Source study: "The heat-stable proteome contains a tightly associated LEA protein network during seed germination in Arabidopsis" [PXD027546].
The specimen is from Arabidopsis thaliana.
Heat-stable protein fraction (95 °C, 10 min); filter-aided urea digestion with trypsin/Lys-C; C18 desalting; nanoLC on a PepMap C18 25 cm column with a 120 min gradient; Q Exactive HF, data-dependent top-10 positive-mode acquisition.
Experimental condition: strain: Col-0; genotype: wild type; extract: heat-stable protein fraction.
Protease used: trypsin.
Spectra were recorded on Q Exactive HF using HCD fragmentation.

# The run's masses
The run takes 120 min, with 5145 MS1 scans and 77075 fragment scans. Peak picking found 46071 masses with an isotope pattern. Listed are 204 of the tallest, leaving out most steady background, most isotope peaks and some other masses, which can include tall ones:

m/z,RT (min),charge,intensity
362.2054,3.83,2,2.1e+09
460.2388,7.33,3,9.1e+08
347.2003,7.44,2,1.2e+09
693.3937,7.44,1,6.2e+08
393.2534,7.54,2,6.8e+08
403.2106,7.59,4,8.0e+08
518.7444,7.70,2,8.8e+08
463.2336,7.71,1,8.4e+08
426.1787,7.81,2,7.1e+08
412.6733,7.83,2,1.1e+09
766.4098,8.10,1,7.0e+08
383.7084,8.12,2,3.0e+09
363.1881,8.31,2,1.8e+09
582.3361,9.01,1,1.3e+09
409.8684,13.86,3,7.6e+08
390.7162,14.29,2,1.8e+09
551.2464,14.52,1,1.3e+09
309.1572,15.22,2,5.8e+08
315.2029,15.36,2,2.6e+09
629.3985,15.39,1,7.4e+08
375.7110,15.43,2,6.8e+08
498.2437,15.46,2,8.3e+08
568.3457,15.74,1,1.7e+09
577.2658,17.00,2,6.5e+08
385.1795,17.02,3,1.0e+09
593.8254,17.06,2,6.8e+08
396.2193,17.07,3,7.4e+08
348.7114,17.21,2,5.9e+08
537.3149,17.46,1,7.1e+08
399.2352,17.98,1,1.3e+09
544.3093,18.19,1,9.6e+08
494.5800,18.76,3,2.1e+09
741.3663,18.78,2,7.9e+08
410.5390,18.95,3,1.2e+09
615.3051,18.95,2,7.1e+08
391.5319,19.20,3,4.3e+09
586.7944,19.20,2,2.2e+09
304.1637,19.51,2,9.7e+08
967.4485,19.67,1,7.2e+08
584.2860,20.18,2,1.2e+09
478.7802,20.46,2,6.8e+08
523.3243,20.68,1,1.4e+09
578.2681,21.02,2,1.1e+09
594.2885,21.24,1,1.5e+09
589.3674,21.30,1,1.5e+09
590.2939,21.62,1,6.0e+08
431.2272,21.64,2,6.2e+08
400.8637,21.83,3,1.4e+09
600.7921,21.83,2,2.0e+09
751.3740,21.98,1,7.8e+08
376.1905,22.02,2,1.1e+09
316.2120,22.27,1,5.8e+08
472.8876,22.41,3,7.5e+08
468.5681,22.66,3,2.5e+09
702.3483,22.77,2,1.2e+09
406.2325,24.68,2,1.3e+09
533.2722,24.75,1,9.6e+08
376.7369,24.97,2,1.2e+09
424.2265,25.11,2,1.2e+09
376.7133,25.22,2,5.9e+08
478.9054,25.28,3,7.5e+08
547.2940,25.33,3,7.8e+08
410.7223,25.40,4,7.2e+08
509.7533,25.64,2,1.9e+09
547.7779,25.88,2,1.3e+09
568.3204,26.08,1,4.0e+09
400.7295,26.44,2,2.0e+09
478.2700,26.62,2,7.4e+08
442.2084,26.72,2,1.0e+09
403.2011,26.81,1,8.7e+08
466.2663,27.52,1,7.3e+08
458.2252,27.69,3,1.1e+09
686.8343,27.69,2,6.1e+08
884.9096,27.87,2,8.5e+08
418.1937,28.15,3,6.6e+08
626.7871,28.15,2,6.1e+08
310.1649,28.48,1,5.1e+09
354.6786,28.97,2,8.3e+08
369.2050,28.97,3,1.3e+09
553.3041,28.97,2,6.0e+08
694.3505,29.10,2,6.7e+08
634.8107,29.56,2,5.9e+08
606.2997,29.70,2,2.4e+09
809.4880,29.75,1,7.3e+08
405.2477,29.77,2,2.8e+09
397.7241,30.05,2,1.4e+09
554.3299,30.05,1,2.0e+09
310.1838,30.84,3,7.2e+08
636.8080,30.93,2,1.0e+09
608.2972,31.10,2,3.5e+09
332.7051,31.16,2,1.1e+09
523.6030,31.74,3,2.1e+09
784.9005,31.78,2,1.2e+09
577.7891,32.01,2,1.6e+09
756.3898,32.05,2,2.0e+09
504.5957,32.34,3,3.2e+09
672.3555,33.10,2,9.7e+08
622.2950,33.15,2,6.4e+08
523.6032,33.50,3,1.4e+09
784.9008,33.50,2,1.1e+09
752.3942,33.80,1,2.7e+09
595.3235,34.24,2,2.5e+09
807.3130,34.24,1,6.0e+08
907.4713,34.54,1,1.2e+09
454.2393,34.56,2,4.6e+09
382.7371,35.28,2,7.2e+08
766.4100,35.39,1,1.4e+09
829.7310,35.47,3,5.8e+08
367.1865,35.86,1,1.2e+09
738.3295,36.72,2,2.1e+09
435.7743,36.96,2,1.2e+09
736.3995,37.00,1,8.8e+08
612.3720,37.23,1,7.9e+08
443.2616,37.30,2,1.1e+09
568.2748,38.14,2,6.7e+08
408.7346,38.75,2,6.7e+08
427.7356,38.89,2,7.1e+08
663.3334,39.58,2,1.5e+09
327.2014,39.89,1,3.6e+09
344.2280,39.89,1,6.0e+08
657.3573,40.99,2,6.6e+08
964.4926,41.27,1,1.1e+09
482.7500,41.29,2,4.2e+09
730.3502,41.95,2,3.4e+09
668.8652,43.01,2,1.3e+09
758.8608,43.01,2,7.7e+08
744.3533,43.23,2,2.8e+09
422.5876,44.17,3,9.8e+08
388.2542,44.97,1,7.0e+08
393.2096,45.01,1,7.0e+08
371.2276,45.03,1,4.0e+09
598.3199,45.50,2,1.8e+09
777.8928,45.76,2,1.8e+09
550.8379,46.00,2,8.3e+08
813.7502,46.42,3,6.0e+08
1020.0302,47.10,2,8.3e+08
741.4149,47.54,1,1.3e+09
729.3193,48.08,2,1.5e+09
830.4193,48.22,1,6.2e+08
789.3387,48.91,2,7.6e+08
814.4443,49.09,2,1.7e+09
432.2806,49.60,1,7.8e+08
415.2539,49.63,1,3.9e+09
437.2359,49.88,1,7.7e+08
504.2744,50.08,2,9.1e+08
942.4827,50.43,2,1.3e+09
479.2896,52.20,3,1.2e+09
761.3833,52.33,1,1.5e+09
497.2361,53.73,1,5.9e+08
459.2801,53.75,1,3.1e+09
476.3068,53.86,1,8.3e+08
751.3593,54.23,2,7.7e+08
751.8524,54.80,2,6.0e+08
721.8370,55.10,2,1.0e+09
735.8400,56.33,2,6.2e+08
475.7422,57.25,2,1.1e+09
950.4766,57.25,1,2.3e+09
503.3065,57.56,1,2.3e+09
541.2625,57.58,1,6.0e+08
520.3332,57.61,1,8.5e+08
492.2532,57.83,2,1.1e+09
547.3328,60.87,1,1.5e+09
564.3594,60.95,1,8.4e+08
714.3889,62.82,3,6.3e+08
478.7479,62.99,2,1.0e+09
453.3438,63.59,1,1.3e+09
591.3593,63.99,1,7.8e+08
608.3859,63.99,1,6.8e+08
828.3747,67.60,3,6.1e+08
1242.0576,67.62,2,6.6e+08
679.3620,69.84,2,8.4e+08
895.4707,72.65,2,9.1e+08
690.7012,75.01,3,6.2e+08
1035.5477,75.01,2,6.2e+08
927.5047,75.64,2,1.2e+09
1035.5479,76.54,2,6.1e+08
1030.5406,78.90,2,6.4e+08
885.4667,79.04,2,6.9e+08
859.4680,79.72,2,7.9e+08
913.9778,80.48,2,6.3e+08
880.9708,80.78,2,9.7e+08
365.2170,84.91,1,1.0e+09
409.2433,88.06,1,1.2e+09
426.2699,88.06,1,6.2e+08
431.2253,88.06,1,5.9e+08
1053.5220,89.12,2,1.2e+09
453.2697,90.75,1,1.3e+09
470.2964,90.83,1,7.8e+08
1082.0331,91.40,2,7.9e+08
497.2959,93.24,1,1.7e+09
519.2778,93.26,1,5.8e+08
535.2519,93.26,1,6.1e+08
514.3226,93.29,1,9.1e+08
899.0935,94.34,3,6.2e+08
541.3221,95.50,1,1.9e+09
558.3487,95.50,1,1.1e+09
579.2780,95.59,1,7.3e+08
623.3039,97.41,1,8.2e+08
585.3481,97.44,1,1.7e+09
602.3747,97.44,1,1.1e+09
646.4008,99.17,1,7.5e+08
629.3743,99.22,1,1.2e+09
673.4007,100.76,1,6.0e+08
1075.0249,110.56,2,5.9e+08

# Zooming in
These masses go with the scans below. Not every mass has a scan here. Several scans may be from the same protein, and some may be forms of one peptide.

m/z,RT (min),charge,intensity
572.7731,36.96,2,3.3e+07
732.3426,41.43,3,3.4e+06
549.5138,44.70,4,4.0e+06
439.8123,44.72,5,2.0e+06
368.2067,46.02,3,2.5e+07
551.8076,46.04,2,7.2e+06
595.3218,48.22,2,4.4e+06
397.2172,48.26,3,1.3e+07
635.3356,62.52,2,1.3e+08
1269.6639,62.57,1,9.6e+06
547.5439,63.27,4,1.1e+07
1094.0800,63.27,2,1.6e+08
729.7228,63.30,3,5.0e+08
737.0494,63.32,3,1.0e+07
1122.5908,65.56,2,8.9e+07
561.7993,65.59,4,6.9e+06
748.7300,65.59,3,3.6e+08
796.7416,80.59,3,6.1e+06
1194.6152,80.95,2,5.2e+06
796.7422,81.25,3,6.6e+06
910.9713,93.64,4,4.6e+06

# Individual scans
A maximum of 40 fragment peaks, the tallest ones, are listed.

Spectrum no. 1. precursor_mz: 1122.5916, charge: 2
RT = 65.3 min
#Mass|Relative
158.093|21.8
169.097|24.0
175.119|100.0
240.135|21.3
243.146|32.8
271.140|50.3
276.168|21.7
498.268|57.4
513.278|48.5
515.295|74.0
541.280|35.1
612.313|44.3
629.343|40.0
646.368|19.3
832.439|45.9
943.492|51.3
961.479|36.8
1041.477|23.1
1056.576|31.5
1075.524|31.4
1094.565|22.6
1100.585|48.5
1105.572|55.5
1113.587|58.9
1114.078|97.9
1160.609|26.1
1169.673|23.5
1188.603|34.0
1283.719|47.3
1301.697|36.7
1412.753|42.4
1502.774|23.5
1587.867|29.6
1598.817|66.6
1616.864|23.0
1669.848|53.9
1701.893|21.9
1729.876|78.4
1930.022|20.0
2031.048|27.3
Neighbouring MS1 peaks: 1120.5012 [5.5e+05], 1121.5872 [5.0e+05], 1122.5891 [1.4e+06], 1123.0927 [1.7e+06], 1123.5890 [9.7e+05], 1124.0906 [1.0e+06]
Proposed peptide: [Carbamidomethyl]-RTFLAGEENLLSNLNPAATR, high
From: Vicilin-like seed storage protein At3g22640 (PAP85, Q9LUJ7)
Annotated peaks: 175.119 y1; 276.168 y2; 515.295 y5; 629.343 y6; 943.492 y9; 1056.576 y10; 1169.673 y11; 1283.719 y12; 1412.753 y13; 1598.817 y15; 1669.848 y16; 1930.022 y18; 2031.048 y19; 646.368 b5; 832.439 b7; 961.479 b8; 1075.524 b9; 1188.603 b10; 1301.697 b11; 1502.774 b13; 1729.876 b15; 158.093 y1-NH3; 498.268 y5-NH3; 612.313 y6-NH3; 1160.609 a10; 1701.893 a15; 1113.587 parent-H2O 2+; 1114.078 parent-NH3 2+; 169.097 PA internal; 240.135 PAA internal

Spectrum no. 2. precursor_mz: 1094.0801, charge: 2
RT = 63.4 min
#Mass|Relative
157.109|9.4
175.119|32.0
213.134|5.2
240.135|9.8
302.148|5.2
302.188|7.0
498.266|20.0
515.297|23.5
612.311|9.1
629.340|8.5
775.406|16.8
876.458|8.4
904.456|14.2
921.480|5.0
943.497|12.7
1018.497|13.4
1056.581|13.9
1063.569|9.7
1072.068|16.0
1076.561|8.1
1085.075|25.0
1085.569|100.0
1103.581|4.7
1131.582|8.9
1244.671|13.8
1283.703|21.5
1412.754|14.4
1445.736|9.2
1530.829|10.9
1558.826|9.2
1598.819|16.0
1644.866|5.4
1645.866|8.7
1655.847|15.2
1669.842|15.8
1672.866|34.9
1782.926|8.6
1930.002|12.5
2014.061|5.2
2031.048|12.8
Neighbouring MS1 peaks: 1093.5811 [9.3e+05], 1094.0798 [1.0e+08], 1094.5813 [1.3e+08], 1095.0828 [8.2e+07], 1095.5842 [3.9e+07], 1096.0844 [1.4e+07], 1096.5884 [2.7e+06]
Relative to scan 1, the neutral mass is about 57.02 Da lighter. The peaks in common include scan 1's y9, y10, y12, y13, y15, y16, y18 and y19. Shifted by that mass: that scan's b7 to 775.406, b8 to 904.456, b9 to 1018.497, b10 to 1131.582, b11 to 1244.671.
Proposed peptide: RTFLAGEENLLSNLNPAATR, very high
From: Vicilin-like seed storage protein At3g22640 (PAP85, Q9LUJ7)
Annotated peaks: 175.119 y1; 515.297 y5; 629.340 y6; 943.497 y9; 1056.581 y10; 1283.703 y12; 1412.754 y13; 1598.819 y15; 1669.842 y16; 1782.926 y17; 1930.002 y18; 2031.048 y19; 775.406 b7; 904.456 b8; 1018.497 b9; 1131.582 b10; 1244.671 b11; 1445.736 b13; 1558.826 b14; 1672.866 b15; 157.109 y1-H2O; 498.266 y5-NH3; 612.311 y6-NH3; 1655.847 b15-NH3; 876.458 b16-H2O 2+; 1103.581 a10; 1530.829 a14; 1644.866 a15; 1085.075 parent-H2O 2+; 1085.569 parent-NH3 2+; 240.135 PAA internal; 1645.866 a15 M+1

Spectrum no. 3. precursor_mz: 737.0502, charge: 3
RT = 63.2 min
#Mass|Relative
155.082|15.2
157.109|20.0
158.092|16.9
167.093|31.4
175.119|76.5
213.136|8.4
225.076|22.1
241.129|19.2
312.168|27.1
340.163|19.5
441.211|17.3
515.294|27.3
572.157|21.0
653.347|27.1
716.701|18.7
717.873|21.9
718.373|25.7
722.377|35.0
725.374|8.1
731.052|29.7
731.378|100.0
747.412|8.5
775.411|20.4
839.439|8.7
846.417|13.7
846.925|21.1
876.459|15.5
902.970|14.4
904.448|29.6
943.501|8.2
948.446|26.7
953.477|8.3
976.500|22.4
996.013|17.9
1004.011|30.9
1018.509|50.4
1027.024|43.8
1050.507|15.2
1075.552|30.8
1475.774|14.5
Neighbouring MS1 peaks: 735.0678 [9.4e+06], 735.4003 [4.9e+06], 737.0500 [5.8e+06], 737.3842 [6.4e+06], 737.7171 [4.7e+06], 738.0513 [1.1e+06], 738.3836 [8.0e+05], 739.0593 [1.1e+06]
Proposed peptide: none found

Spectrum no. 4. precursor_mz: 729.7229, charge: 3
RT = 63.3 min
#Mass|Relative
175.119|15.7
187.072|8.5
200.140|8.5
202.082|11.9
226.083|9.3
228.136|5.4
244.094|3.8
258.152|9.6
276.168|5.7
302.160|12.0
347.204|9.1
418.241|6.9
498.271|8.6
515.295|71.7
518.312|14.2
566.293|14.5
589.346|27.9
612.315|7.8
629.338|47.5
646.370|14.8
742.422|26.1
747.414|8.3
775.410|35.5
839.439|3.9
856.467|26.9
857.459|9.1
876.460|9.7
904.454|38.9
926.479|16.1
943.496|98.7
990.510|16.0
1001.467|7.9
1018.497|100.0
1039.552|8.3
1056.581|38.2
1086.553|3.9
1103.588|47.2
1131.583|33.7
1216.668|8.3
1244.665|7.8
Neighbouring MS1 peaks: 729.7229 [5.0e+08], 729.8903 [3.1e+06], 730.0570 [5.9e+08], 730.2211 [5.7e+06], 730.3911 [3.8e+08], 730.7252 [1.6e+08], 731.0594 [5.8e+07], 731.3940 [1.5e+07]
The same neutral mass as scan 2, in a different charge state and at about the same time. Shared peaks include scan 2's b9, b10, b11, y1, y5, y6, y9 and y10.
Proposed peptide: RTFLAGEENLLSNLNPAATR, very high
From: Vicilin-like seed storage protein At3g22640 (PAP85, Q9LUJ7)
Annotated peaks: 175.119 y1; 276.168 y2; 347.204 y3; 418.241 y4; 515.295 y5; 629.338 y6; 742.422 y7; 856.467 y8; 943.496 y9; 1056.581 y10; 518.312 b4; 589.346 b5; 646.370 b6; 775.410 b7; 904.454 b8; 1018.497 b9; 1131.583 b10; 566.293 b10 2+; 1244.665 b11; 498.271 y5-NH3; 612.315 y6-NH3; 839.439 y8-NH3; 926.479 y9-NH3; 1039.552 y10-NH3; 1001.467 b9-NH3; 876.460 b16-H2O 2+; 747.414 a7; 1103.588 a10; 1216.668 a11; 187.072 GE internal; 200.140 NL-CO internal; 202.082 SN internal; 226.083 EN-H2O internal; 228.136 NL internal; 244.094 EN internal

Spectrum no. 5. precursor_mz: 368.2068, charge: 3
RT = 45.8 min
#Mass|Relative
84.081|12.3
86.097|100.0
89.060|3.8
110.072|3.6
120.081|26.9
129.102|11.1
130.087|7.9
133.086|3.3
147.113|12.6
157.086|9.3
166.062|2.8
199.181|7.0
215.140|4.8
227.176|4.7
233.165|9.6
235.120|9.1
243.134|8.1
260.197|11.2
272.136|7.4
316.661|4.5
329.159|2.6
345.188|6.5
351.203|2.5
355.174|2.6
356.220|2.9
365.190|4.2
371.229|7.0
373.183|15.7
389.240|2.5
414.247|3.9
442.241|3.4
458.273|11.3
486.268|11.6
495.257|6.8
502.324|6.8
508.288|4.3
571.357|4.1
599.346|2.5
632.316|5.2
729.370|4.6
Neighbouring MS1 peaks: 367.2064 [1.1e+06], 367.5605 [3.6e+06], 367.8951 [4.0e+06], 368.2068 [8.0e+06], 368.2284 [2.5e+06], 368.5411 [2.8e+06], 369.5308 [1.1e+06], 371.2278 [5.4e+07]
Proposed peptide: LFLPHFNSK, very high
From: Vicilin-like seed storage protein At3g22640 (PAP85, Q9LUJ7)
Annotated peaks: 147.113 y1; 495.257 y4; 632.316 y5; 316.661 y5 2+; 729.370 y6; 365.190 y6 2+; 129.102 y1-H2O; 130.087 y1-NH3; 233.165 a2; 235.120 PH internal; 84.081 imm(K-NH3); 86.097 imm(L/I); 110.072 imm(H); 120.081 imm(F)

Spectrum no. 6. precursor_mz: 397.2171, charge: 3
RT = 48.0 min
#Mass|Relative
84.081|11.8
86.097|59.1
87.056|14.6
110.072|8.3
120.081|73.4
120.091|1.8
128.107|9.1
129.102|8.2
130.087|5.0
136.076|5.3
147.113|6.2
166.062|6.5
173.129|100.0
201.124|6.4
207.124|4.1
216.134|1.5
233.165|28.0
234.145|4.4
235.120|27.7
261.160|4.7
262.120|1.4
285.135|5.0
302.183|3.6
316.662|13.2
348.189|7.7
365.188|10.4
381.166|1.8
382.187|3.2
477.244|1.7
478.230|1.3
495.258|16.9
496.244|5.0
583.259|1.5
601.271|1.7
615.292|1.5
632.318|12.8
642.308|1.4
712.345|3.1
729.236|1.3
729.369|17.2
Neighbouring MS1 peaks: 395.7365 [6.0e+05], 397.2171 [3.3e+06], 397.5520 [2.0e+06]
Against scan 5, this peptide measures about 87.03 Da heavier. Shared peaks include scan 5's y1, y4, y5, y5 2+, y6 and y6 2+.
Proposed peptide: SLFLPHFNSK, very high
From: Vicilin-like seed storage protein At3g22640 (PAP85, Q9LUJ7)
Annotated peaks: 147.113 y1; 234.145 y2; 495.258 y4; 632.318 y5; 316.662 y5 2+; 729.369 y6; 365.188 y6 2+; 201.124 b2; 348.189 b3; 129.102 y1-H2O; 130.087 y1-NH3; 216.134 y2-H2O; 477.244 y4-H2O; 478.230 y4-NH3; 615.292 y5-NH3; 712.345 y6-NH3; 173.129 a2; 207.124 PH-CO internal; 233.165 LF-CO internal; 235.120 PH internal; 261.160 LF internal; 262.120 FN internal; 285.135 HF internal; 382.187 PHF internal; 84.081 imm(K-NH3); 86.097 imm(L/I); 87.056 imm(N); 110.072 imm(H); 120.081 imm(F)

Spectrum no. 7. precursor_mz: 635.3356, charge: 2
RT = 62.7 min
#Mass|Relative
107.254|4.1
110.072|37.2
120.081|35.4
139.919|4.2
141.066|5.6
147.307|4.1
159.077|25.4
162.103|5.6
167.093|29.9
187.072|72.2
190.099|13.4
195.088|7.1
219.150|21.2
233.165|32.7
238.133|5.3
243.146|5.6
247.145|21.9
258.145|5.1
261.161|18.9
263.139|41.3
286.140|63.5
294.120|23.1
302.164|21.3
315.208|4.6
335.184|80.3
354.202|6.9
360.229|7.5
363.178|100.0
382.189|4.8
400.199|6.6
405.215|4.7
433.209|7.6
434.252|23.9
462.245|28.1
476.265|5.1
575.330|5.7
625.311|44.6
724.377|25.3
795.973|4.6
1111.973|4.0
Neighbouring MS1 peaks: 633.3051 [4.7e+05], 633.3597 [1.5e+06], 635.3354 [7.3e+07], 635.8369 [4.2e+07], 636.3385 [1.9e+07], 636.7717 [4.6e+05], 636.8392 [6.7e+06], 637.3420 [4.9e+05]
Proposed peptide: GEVFIVPAGHPF, very high
From: Vicilin-like seed storage protein At3g22640 (PAP85, Q9LUJ7)
Annotated peaks: 263.139 y2; 400.199 y3; 625.311 y6; 724.377 y7; 187.072 b2; 286.140 b3; 433.209 b4; 382.189 y3-H2O; 159.077 a2; 258.145 a3; 405.215 a4; 167.093 GH-CO internal; 195.088 GH internal; 219.150 VF-CO internal; 233.165 FI-CO internal; 247.145 VF internal; 261.161 FI internal; 360.229 VFI internal; 363.178 PAGH internal; 110.072 imm(H); 120.081 imm(F)

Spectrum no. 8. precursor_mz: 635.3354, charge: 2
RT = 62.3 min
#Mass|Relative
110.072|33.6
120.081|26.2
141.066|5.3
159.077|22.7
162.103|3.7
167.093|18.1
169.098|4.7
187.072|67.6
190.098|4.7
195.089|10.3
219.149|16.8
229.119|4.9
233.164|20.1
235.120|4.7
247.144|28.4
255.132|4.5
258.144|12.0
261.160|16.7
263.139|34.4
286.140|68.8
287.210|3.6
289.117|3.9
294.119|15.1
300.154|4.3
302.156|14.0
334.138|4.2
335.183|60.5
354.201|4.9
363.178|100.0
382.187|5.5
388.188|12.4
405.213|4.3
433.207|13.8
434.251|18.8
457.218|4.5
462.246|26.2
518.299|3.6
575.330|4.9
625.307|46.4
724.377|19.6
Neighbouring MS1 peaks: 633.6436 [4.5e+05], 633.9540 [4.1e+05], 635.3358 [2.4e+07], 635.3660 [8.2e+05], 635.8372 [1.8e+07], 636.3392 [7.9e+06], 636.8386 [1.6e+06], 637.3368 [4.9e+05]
Same precursor as scan 7 and at about the same time. The peaks in common include that scan's b2, b3, b4, y2, y6 and y7.
Proposed peptide: GEVFIVPAGHPF, very high
From: Vicilin-like seed storage protein At3g22640 (PAP85, Q9LUJ7)
Annotated peaks: 263.139 y2; 457.218 y4; 625.307 y6; 724.377 y7; 187.072 b2; 286.140 b3; 433.207 b4; 382.187 y3-H2O; 159.077 a2; 258.144 a3; 405.213 a4; 167.093 GH-CO internal; 169.098 PA internal; 195.089 GH internal; 219.149 VF-CO internal; 229.119 EV internal; 233.164 FI-CO internal; 235.120 HP internal; 247.144 VF internal; 261.160 FI internal; 363.178 PAGH internal; 110.072 imm(H); 120.081 imm(F)

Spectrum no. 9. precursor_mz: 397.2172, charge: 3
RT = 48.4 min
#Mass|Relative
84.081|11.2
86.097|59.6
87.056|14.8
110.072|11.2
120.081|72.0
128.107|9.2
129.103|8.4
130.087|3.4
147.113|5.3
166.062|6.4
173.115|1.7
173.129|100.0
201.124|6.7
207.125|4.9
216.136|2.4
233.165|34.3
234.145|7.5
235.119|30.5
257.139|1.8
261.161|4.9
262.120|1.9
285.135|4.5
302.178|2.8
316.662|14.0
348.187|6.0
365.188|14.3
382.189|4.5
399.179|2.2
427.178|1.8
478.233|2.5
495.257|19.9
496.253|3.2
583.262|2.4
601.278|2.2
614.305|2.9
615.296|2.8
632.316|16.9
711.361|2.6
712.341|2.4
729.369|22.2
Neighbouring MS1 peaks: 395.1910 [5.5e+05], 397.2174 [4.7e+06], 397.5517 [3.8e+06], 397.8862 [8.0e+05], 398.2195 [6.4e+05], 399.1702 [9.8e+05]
The same precursor as scan 6 and at about the same time. Recurring here: that scan's b2, y1, y2, y4, y5, y5 2+, y6 and y6 2+.
Proposed peptide: SLFLPHFNSK, very high
From: Vicilin-like seed storage protein At3g22640 (PAP85, Q9LUJ7)
Annotated peaks: 147.113 y1; 234.145 y2; 495.257 y4; 632.316 y5; 316.662 y5 2+; 729.369 y6; 365.188 y6 2+; 201.124 b2; 129.103 y1-H2O; 130.087 y1-NH3; 216.136 y2-H2O; 478.233 y4-NH3; 614.305 y5-H2O; 711.361 y6-H2O; 712.341 y6-NH3; 173.129 a2; 207.125 PH-CO internal; 233.165 LF-CO internal; 235.119 PH internal; 257.139 HF-CO internal; 261.161 LF internal; 262.120 FN internal; 285.135 HF internal; 382.189 PHF internal; 399.179 HFN internal; 583.262 PHFNS internal; 84.081 imm(K-NH3); 86.097 imm(L/I); 87.056 imm(N); 110.072 imm(H); 120.081 imm(F)

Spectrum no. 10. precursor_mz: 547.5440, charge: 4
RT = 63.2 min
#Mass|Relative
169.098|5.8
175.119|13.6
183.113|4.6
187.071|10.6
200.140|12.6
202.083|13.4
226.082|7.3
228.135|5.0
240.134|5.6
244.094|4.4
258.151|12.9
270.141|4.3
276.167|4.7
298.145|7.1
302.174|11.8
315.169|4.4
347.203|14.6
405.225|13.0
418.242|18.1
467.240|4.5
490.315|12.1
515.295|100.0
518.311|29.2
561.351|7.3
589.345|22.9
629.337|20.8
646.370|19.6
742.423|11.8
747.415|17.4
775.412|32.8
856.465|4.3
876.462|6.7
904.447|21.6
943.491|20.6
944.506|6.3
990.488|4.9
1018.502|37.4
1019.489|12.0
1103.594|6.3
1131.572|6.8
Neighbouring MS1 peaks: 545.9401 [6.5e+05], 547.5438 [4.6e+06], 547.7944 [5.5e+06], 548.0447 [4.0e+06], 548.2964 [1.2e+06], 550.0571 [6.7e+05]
The same neutral mass as scan 4, in a different charge state and at about the same time. The peaks in common include that scan's y2, y3, y4, y5, y6, y7, y8 and y9.
Proposed peptide: RTFLAGEENLLSNLNPAATR, very high
From: Vicilin-like seed storage protein At3g22640 (PAP85, Q9LUJ7)
Annotated peaks: 175.119 y1; 276.167 y2; 347.203 y3; 418.242 y4; 515.295 y5; 258.151 y5 2+; 629.337 y6; 315.169 y6 2+; 742.423 y7; 856.465 y8; 943.491 y9; 405.225 b3; 518.311 b4; 589.345 b5; 646.370 b6; 775.412 b7; 904.447 b8; 1018.502 b9; 1131.572 b10; 876.462 b16-H2O 2+; 490.315 a4; 561.351 a5; 747.415 a7; 169.098 PA internal; 187.071 GE internal; 200.140 NL-CO internal; 202.083 SN internal; 226.082 EN-H2O internal; 228.135 NL internal; 240.134 PAA internal; 244.094 EN internal

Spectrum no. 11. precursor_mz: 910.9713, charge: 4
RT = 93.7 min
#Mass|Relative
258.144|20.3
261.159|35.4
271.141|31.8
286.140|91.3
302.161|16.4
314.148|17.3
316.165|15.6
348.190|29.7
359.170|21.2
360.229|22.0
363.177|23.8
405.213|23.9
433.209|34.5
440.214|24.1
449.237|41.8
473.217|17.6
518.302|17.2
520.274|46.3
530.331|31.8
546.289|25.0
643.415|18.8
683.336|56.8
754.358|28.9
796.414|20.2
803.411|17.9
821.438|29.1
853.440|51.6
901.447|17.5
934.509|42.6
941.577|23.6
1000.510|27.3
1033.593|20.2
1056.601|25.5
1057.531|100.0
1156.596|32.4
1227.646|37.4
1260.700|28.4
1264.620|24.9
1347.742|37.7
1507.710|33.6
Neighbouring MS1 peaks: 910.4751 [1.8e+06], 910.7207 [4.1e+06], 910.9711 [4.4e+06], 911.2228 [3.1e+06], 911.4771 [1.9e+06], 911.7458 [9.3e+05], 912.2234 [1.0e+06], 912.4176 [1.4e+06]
Proposed peptide: GEVFIVPAGHPFTILSQDQDFIAVGFGIYATNSK selected as M+2, high
From: Vicilin-like seed storage protein At3g22640 (PAP85, Q9LUJ7)
Annotated peaks: 348.190 y3; 449.237 y4; 520.274 y5; 683.336 y6; 796.414 y7; 853.440 y8; 1000.510 y9; 1057.531 y10; 1156.596 y11; 1227.646 y12; 286.140 b3; 433.209 b4; 546.289 b5; 258.144 a3; 405.213 a4; 261.159 FI internal; 360.229 VFI internal; 363.177 PAGH internal

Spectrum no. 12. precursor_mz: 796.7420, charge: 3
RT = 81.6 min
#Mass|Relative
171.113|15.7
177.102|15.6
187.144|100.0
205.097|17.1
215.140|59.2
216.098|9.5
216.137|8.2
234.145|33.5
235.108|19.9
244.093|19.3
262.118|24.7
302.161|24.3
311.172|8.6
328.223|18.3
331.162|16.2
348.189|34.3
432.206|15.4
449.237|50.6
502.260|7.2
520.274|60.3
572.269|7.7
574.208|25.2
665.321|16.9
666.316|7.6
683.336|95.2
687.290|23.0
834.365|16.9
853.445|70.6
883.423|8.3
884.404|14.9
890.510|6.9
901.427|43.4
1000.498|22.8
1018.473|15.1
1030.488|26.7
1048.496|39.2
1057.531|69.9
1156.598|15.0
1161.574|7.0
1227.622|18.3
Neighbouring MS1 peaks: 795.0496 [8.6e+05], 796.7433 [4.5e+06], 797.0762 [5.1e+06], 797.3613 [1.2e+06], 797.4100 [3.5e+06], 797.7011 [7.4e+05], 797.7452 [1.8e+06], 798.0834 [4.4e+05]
Proposed peptide: TILSQDQDFIAVGFGIYATNSK, very high
From: Vicilin-like seed storage protein At3g22640 (PAP85, Q9LUJ7)
Annotated peaks: 234.145 y2; 348.189 y3; 449.237 y4; 520.274 y5; 683.336 y6; 853.445 y8; 1000.498 y9; 1057.531 y10; 1156.598 y11; 1227.622 y12; 215.140 b2; 328.223 b3; 901.427 b8; 1048.496 b9; 1161.574 b10; 216.137 y2-H2O; 331.162 y3-NH3; 432.206 y4-NH3; 502.260 y5-H2O; 665.321 y6-H2O; 666.316 y6-NH3; 883.423 b8-H2O; 884.404 b8-NH3; 1030.488 b9-H2O; 187.144 a2; 171.113 AV internal; 177.102 GF-CO internal; 205.097 GF internal; 216.098 SQ internal; 235.108 YA internal; 244.093 QD internal; 262.118 GFG internal

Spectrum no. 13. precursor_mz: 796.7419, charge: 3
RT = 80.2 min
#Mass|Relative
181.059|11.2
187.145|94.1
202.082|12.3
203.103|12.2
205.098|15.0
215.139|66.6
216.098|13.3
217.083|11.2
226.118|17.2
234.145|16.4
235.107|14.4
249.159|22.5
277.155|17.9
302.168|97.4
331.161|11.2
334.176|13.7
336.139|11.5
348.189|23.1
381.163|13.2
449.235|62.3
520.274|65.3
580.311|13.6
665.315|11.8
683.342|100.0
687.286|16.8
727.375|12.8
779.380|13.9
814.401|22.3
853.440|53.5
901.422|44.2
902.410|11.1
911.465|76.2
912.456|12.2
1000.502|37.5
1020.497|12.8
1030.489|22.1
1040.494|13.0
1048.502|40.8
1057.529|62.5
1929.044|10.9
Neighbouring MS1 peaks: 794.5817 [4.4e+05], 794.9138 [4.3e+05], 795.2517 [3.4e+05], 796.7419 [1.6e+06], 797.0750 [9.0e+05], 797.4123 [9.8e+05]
The same precursor as scan 12. Shared peaks include that scan's y2, y3, y4, y5, y6, y8, y9 and y10.
Proposed peptide: TILSQDQDFIAVGFGIYATNSK, very high
From: Vicilin-like seed storage protein At3g22640 (PAP85, Q9LUJ7)
Annotated peaks: 234.145 y2; 348.189 y3; 449.235 y4; 520.274 y5; 683.342 y6; 853.440 y8; 1000.502 y9; 1057.529 y10; 215.139 b2; 901.422 b8; 1048.502 b9; 331.161 y3-NH3; 665.315 y6-H2O; 779.380 y7-NH3; 1040.494 y10-NH3; 1030.489 b9-H2O; 187.145 a2; 1020.497 a9; 202.082 NS internal; 205.098 GF internal; 216.098 SQ internal; 235.107 YA internal; 249.159 IY-CO internal; 277.155 IY internal; 334.176 GIY internal

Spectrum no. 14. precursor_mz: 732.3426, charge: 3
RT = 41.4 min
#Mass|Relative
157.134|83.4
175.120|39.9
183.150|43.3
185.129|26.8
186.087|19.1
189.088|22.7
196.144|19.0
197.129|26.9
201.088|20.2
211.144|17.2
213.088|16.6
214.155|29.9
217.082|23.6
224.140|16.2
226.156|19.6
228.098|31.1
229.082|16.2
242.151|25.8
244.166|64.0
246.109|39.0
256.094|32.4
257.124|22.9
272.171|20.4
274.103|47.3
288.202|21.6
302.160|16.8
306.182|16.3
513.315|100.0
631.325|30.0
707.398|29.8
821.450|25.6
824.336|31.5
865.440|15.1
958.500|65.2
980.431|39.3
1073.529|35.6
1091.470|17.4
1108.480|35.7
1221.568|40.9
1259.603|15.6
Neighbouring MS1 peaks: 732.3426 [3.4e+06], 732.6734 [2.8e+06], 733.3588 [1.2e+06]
Proposed peptide: AIDPIYSNDFGHFHEAHPK, low
From: Vicilin-like seed storage protein At3g22640 (PAP85, Q9LUJ7), if the peptide is right
Annotated peaks: 244.166 y2; 865.440 y7; 185.129 b2; 226.156 y2-H2O; 157.134 a2

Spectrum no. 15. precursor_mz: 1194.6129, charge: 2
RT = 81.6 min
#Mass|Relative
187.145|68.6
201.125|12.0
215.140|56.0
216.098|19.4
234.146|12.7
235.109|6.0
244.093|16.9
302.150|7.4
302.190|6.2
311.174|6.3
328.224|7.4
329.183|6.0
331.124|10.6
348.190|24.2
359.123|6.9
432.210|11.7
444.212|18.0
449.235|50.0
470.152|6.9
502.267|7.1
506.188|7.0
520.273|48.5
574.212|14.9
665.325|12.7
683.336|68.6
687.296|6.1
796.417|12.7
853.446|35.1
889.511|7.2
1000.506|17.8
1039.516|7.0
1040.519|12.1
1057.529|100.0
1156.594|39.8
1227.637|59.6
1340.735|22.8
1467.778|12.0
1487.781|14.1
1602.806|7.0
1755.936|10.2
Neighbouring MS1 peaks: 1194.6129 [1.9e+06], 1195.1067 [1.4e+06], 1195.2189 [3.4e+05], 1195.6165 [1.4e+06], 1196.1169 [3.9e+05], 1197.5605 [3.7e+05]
The same neutral mass as scan 12, at another charge and at about the same time. Recurring here: that scan's y4, y5, y6, y8, y9, y10, y11 and y12.
Proposed peptide: TILSQDQDFIAVGFGIYATNSK, very high
From: Vicilin-like seed storage protein At3g22640 (PAP85, Q9LUJ7)
Annotated peaks: 234.146 y2; 348.190 y3; 449.235 y4; 520.273 y5; 683.336 y6; 796.417 y7; 853.446 y8; 1000.506 y9; 1057.529 y10; 1156.594 y11; 1227.637 y12; 1340.735 y13; 1487.781 y14; 1602.806 y15; 215.140 b2; 328.224 b3; 432.210 y4-NH3; 502.267 y5-H2O; 665.325 y6-H2O; 1039.516 y10-H2O; 1040.519 y10-NH3; 187.145 a2; 201.125 LS internal; 216.098 SQ internal; 235.109 YA internal; 244.093 QD internal; 311.174 LSQ-H2O internal; 329.183 LSQ internal; 331.124 SQD internal; 359.123 DQD internal; 444.212 LSQD internal; 506.188 DQDF internal

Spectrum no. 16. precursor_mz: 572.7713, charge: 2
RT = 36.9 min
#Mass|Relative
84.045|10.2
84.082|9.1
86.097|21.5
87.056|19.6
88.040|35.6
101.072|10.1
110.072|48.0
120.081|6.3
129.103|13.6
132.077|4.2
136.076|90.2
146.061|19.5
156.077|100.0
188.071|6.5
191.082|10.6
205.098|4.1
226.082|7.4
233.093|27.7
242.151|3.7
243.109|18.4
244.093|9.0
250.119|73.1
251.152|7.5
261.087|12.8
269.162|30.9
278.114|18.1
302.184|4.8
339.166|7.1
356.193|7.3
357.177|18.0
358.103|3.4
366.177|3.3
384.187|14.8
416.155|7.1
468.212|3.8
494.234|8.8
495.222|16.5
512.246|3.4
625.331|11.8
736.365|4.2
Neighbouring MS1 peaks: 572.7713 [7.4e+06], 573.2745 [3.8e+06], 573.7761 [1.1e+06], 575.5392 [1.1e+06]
Proposed peptide: NYNQLQDLH, very high
From: Vicilin-like seed storage protein At3g22640 (PAP85, Q9LUJ7)
Annotated peaks: 156.077 y1; 269.162 y2; 384.187 y3; 512.246 y4; 625.331 y5; 278.114 b2; 251.152 y2-H2O; 366.177 y3-H2O; 494.234 y4-H2O; 495.222 y4-NH3; 736.365 y6-NH3; 261.087 b2-NH3; 87.056 a1; 250.119 a2; 242.151 QL internal; 243.109 NQ internal; 244.093 QD internal; 356.193 NQL internal; 357.177 LQD internal; 84.045 imm(Q-NH3); 86.097 imm(L/I); 88.040 imm(D); 101.072 imm(Q); 110.072 imm(H); 136.076 imm(Y)

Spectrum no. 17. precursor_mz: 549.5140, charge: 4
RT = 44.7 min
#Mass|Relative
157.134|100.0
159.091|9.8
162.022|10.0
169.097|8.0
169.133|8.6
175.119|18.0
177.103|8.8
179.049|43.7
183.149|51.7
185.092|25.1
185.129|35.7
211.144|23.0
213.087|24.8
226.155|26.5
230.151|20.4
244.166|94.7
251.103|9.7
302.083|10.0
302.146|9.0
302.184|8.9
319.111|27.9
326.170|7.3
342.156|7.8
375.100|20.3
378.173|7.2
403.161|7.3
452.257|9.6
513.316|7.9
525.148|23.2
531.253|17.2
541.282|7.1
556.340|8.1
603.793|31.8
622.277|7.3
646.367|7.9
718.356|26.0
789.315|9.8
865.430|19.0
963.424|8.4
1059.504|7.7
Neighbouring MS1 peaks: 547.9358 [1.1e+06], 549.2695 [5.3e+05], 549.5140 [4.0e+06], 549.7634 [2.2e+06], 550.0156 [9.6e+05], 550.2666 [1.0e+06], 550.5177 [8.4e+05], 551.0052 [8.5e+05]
Proposed peptide: AIDPIYSNDFGHFHEAHPK, high
From: Vicilin-like seed storage protein At3g22640 (PAP85, Q9LUJ7)
Annotated peaks: 244.166 y2; 452.257 y4; 718.356 y6; 865.430 y7; 1059.504 y9; 603.793 y10 2+; 185.129 b2; 226.155 y2-H2O; 157.134 a2; 326.170 IDP internal; 342.156 FGH internal

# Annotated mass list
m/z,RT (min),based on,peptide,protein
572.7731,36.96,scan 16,NYNQLQDLH,PAP85
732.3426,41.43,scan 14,AIDPIYSNDFGHFHEAHPK (uncertain),"PAP85, if the peptide is right"
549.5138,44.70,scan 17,AIDPIYSNDFGHFHEAHPK,PAP85
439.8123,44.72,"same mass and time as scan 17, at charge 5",AIDPIYSNDFGHFHEAHPK,PAP85
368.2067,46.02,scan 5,LFLPHFNSK,PAP85
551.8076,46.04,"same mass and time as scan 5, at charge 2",LFLPHFNSK,PAP85
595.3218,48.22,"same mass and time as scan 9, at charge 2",SLFLPHFNSK,PAP85
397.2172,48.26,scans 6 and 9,SLFLPHFNSK,PAP85
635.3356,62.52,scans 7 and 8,GEVFIVPAGHPF,PAP85
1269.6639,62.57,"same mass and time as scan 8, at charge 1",GEVFIVPAGHPF,PAP85
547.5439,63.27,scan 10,RTFLAGEENLLSNLNPAATR,PAP85
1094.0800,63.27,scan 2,RTFLAGEENLLSNLNPAATR,PAP85
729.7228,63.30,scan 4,RTFLAGEENLLSNLNPAATR,PAP85
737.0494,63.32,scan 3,unknown,-
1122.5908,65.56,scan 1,[Carbamidomethyl]-RTFLAGEENLLSNLNPAATR,PAP85
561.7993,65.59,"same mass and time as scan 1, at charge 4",[Carbamidomethyl]-RTFLAGEENLLSNLNPAATR,PAP85
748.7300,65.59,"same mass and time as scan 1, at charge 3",[Carbamidomethyl]-RTFLAGEENLLSNLNPAATR,PAP85
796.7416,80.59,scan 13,TILSQDQDFIAVGFGIYATNSK,PAP85
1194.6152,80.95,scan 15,TILSQDQDFIAVGFGIYATNSK,PAP85
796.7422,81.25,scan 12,TILSQDQDFIAVGFGIYATNSK,PAP85
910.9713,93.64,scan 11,GEVFIVPAGHPFTILSQDQDFIAVGFGIYATNSK selected as M+2,PAP85

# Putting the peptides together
- Scans 1, 2, 4, 5, 6, 7, 8, 9, 10, 11, 12, 13, 15, 16 and 17: 8 peptides of Vicilin-like seed storage protein At3g22640 (PAP85, Q9LUJ7). These scans cover residues 282-309, 321-330 and 384-437 of its 486 residues. Scan 14 may belong here too.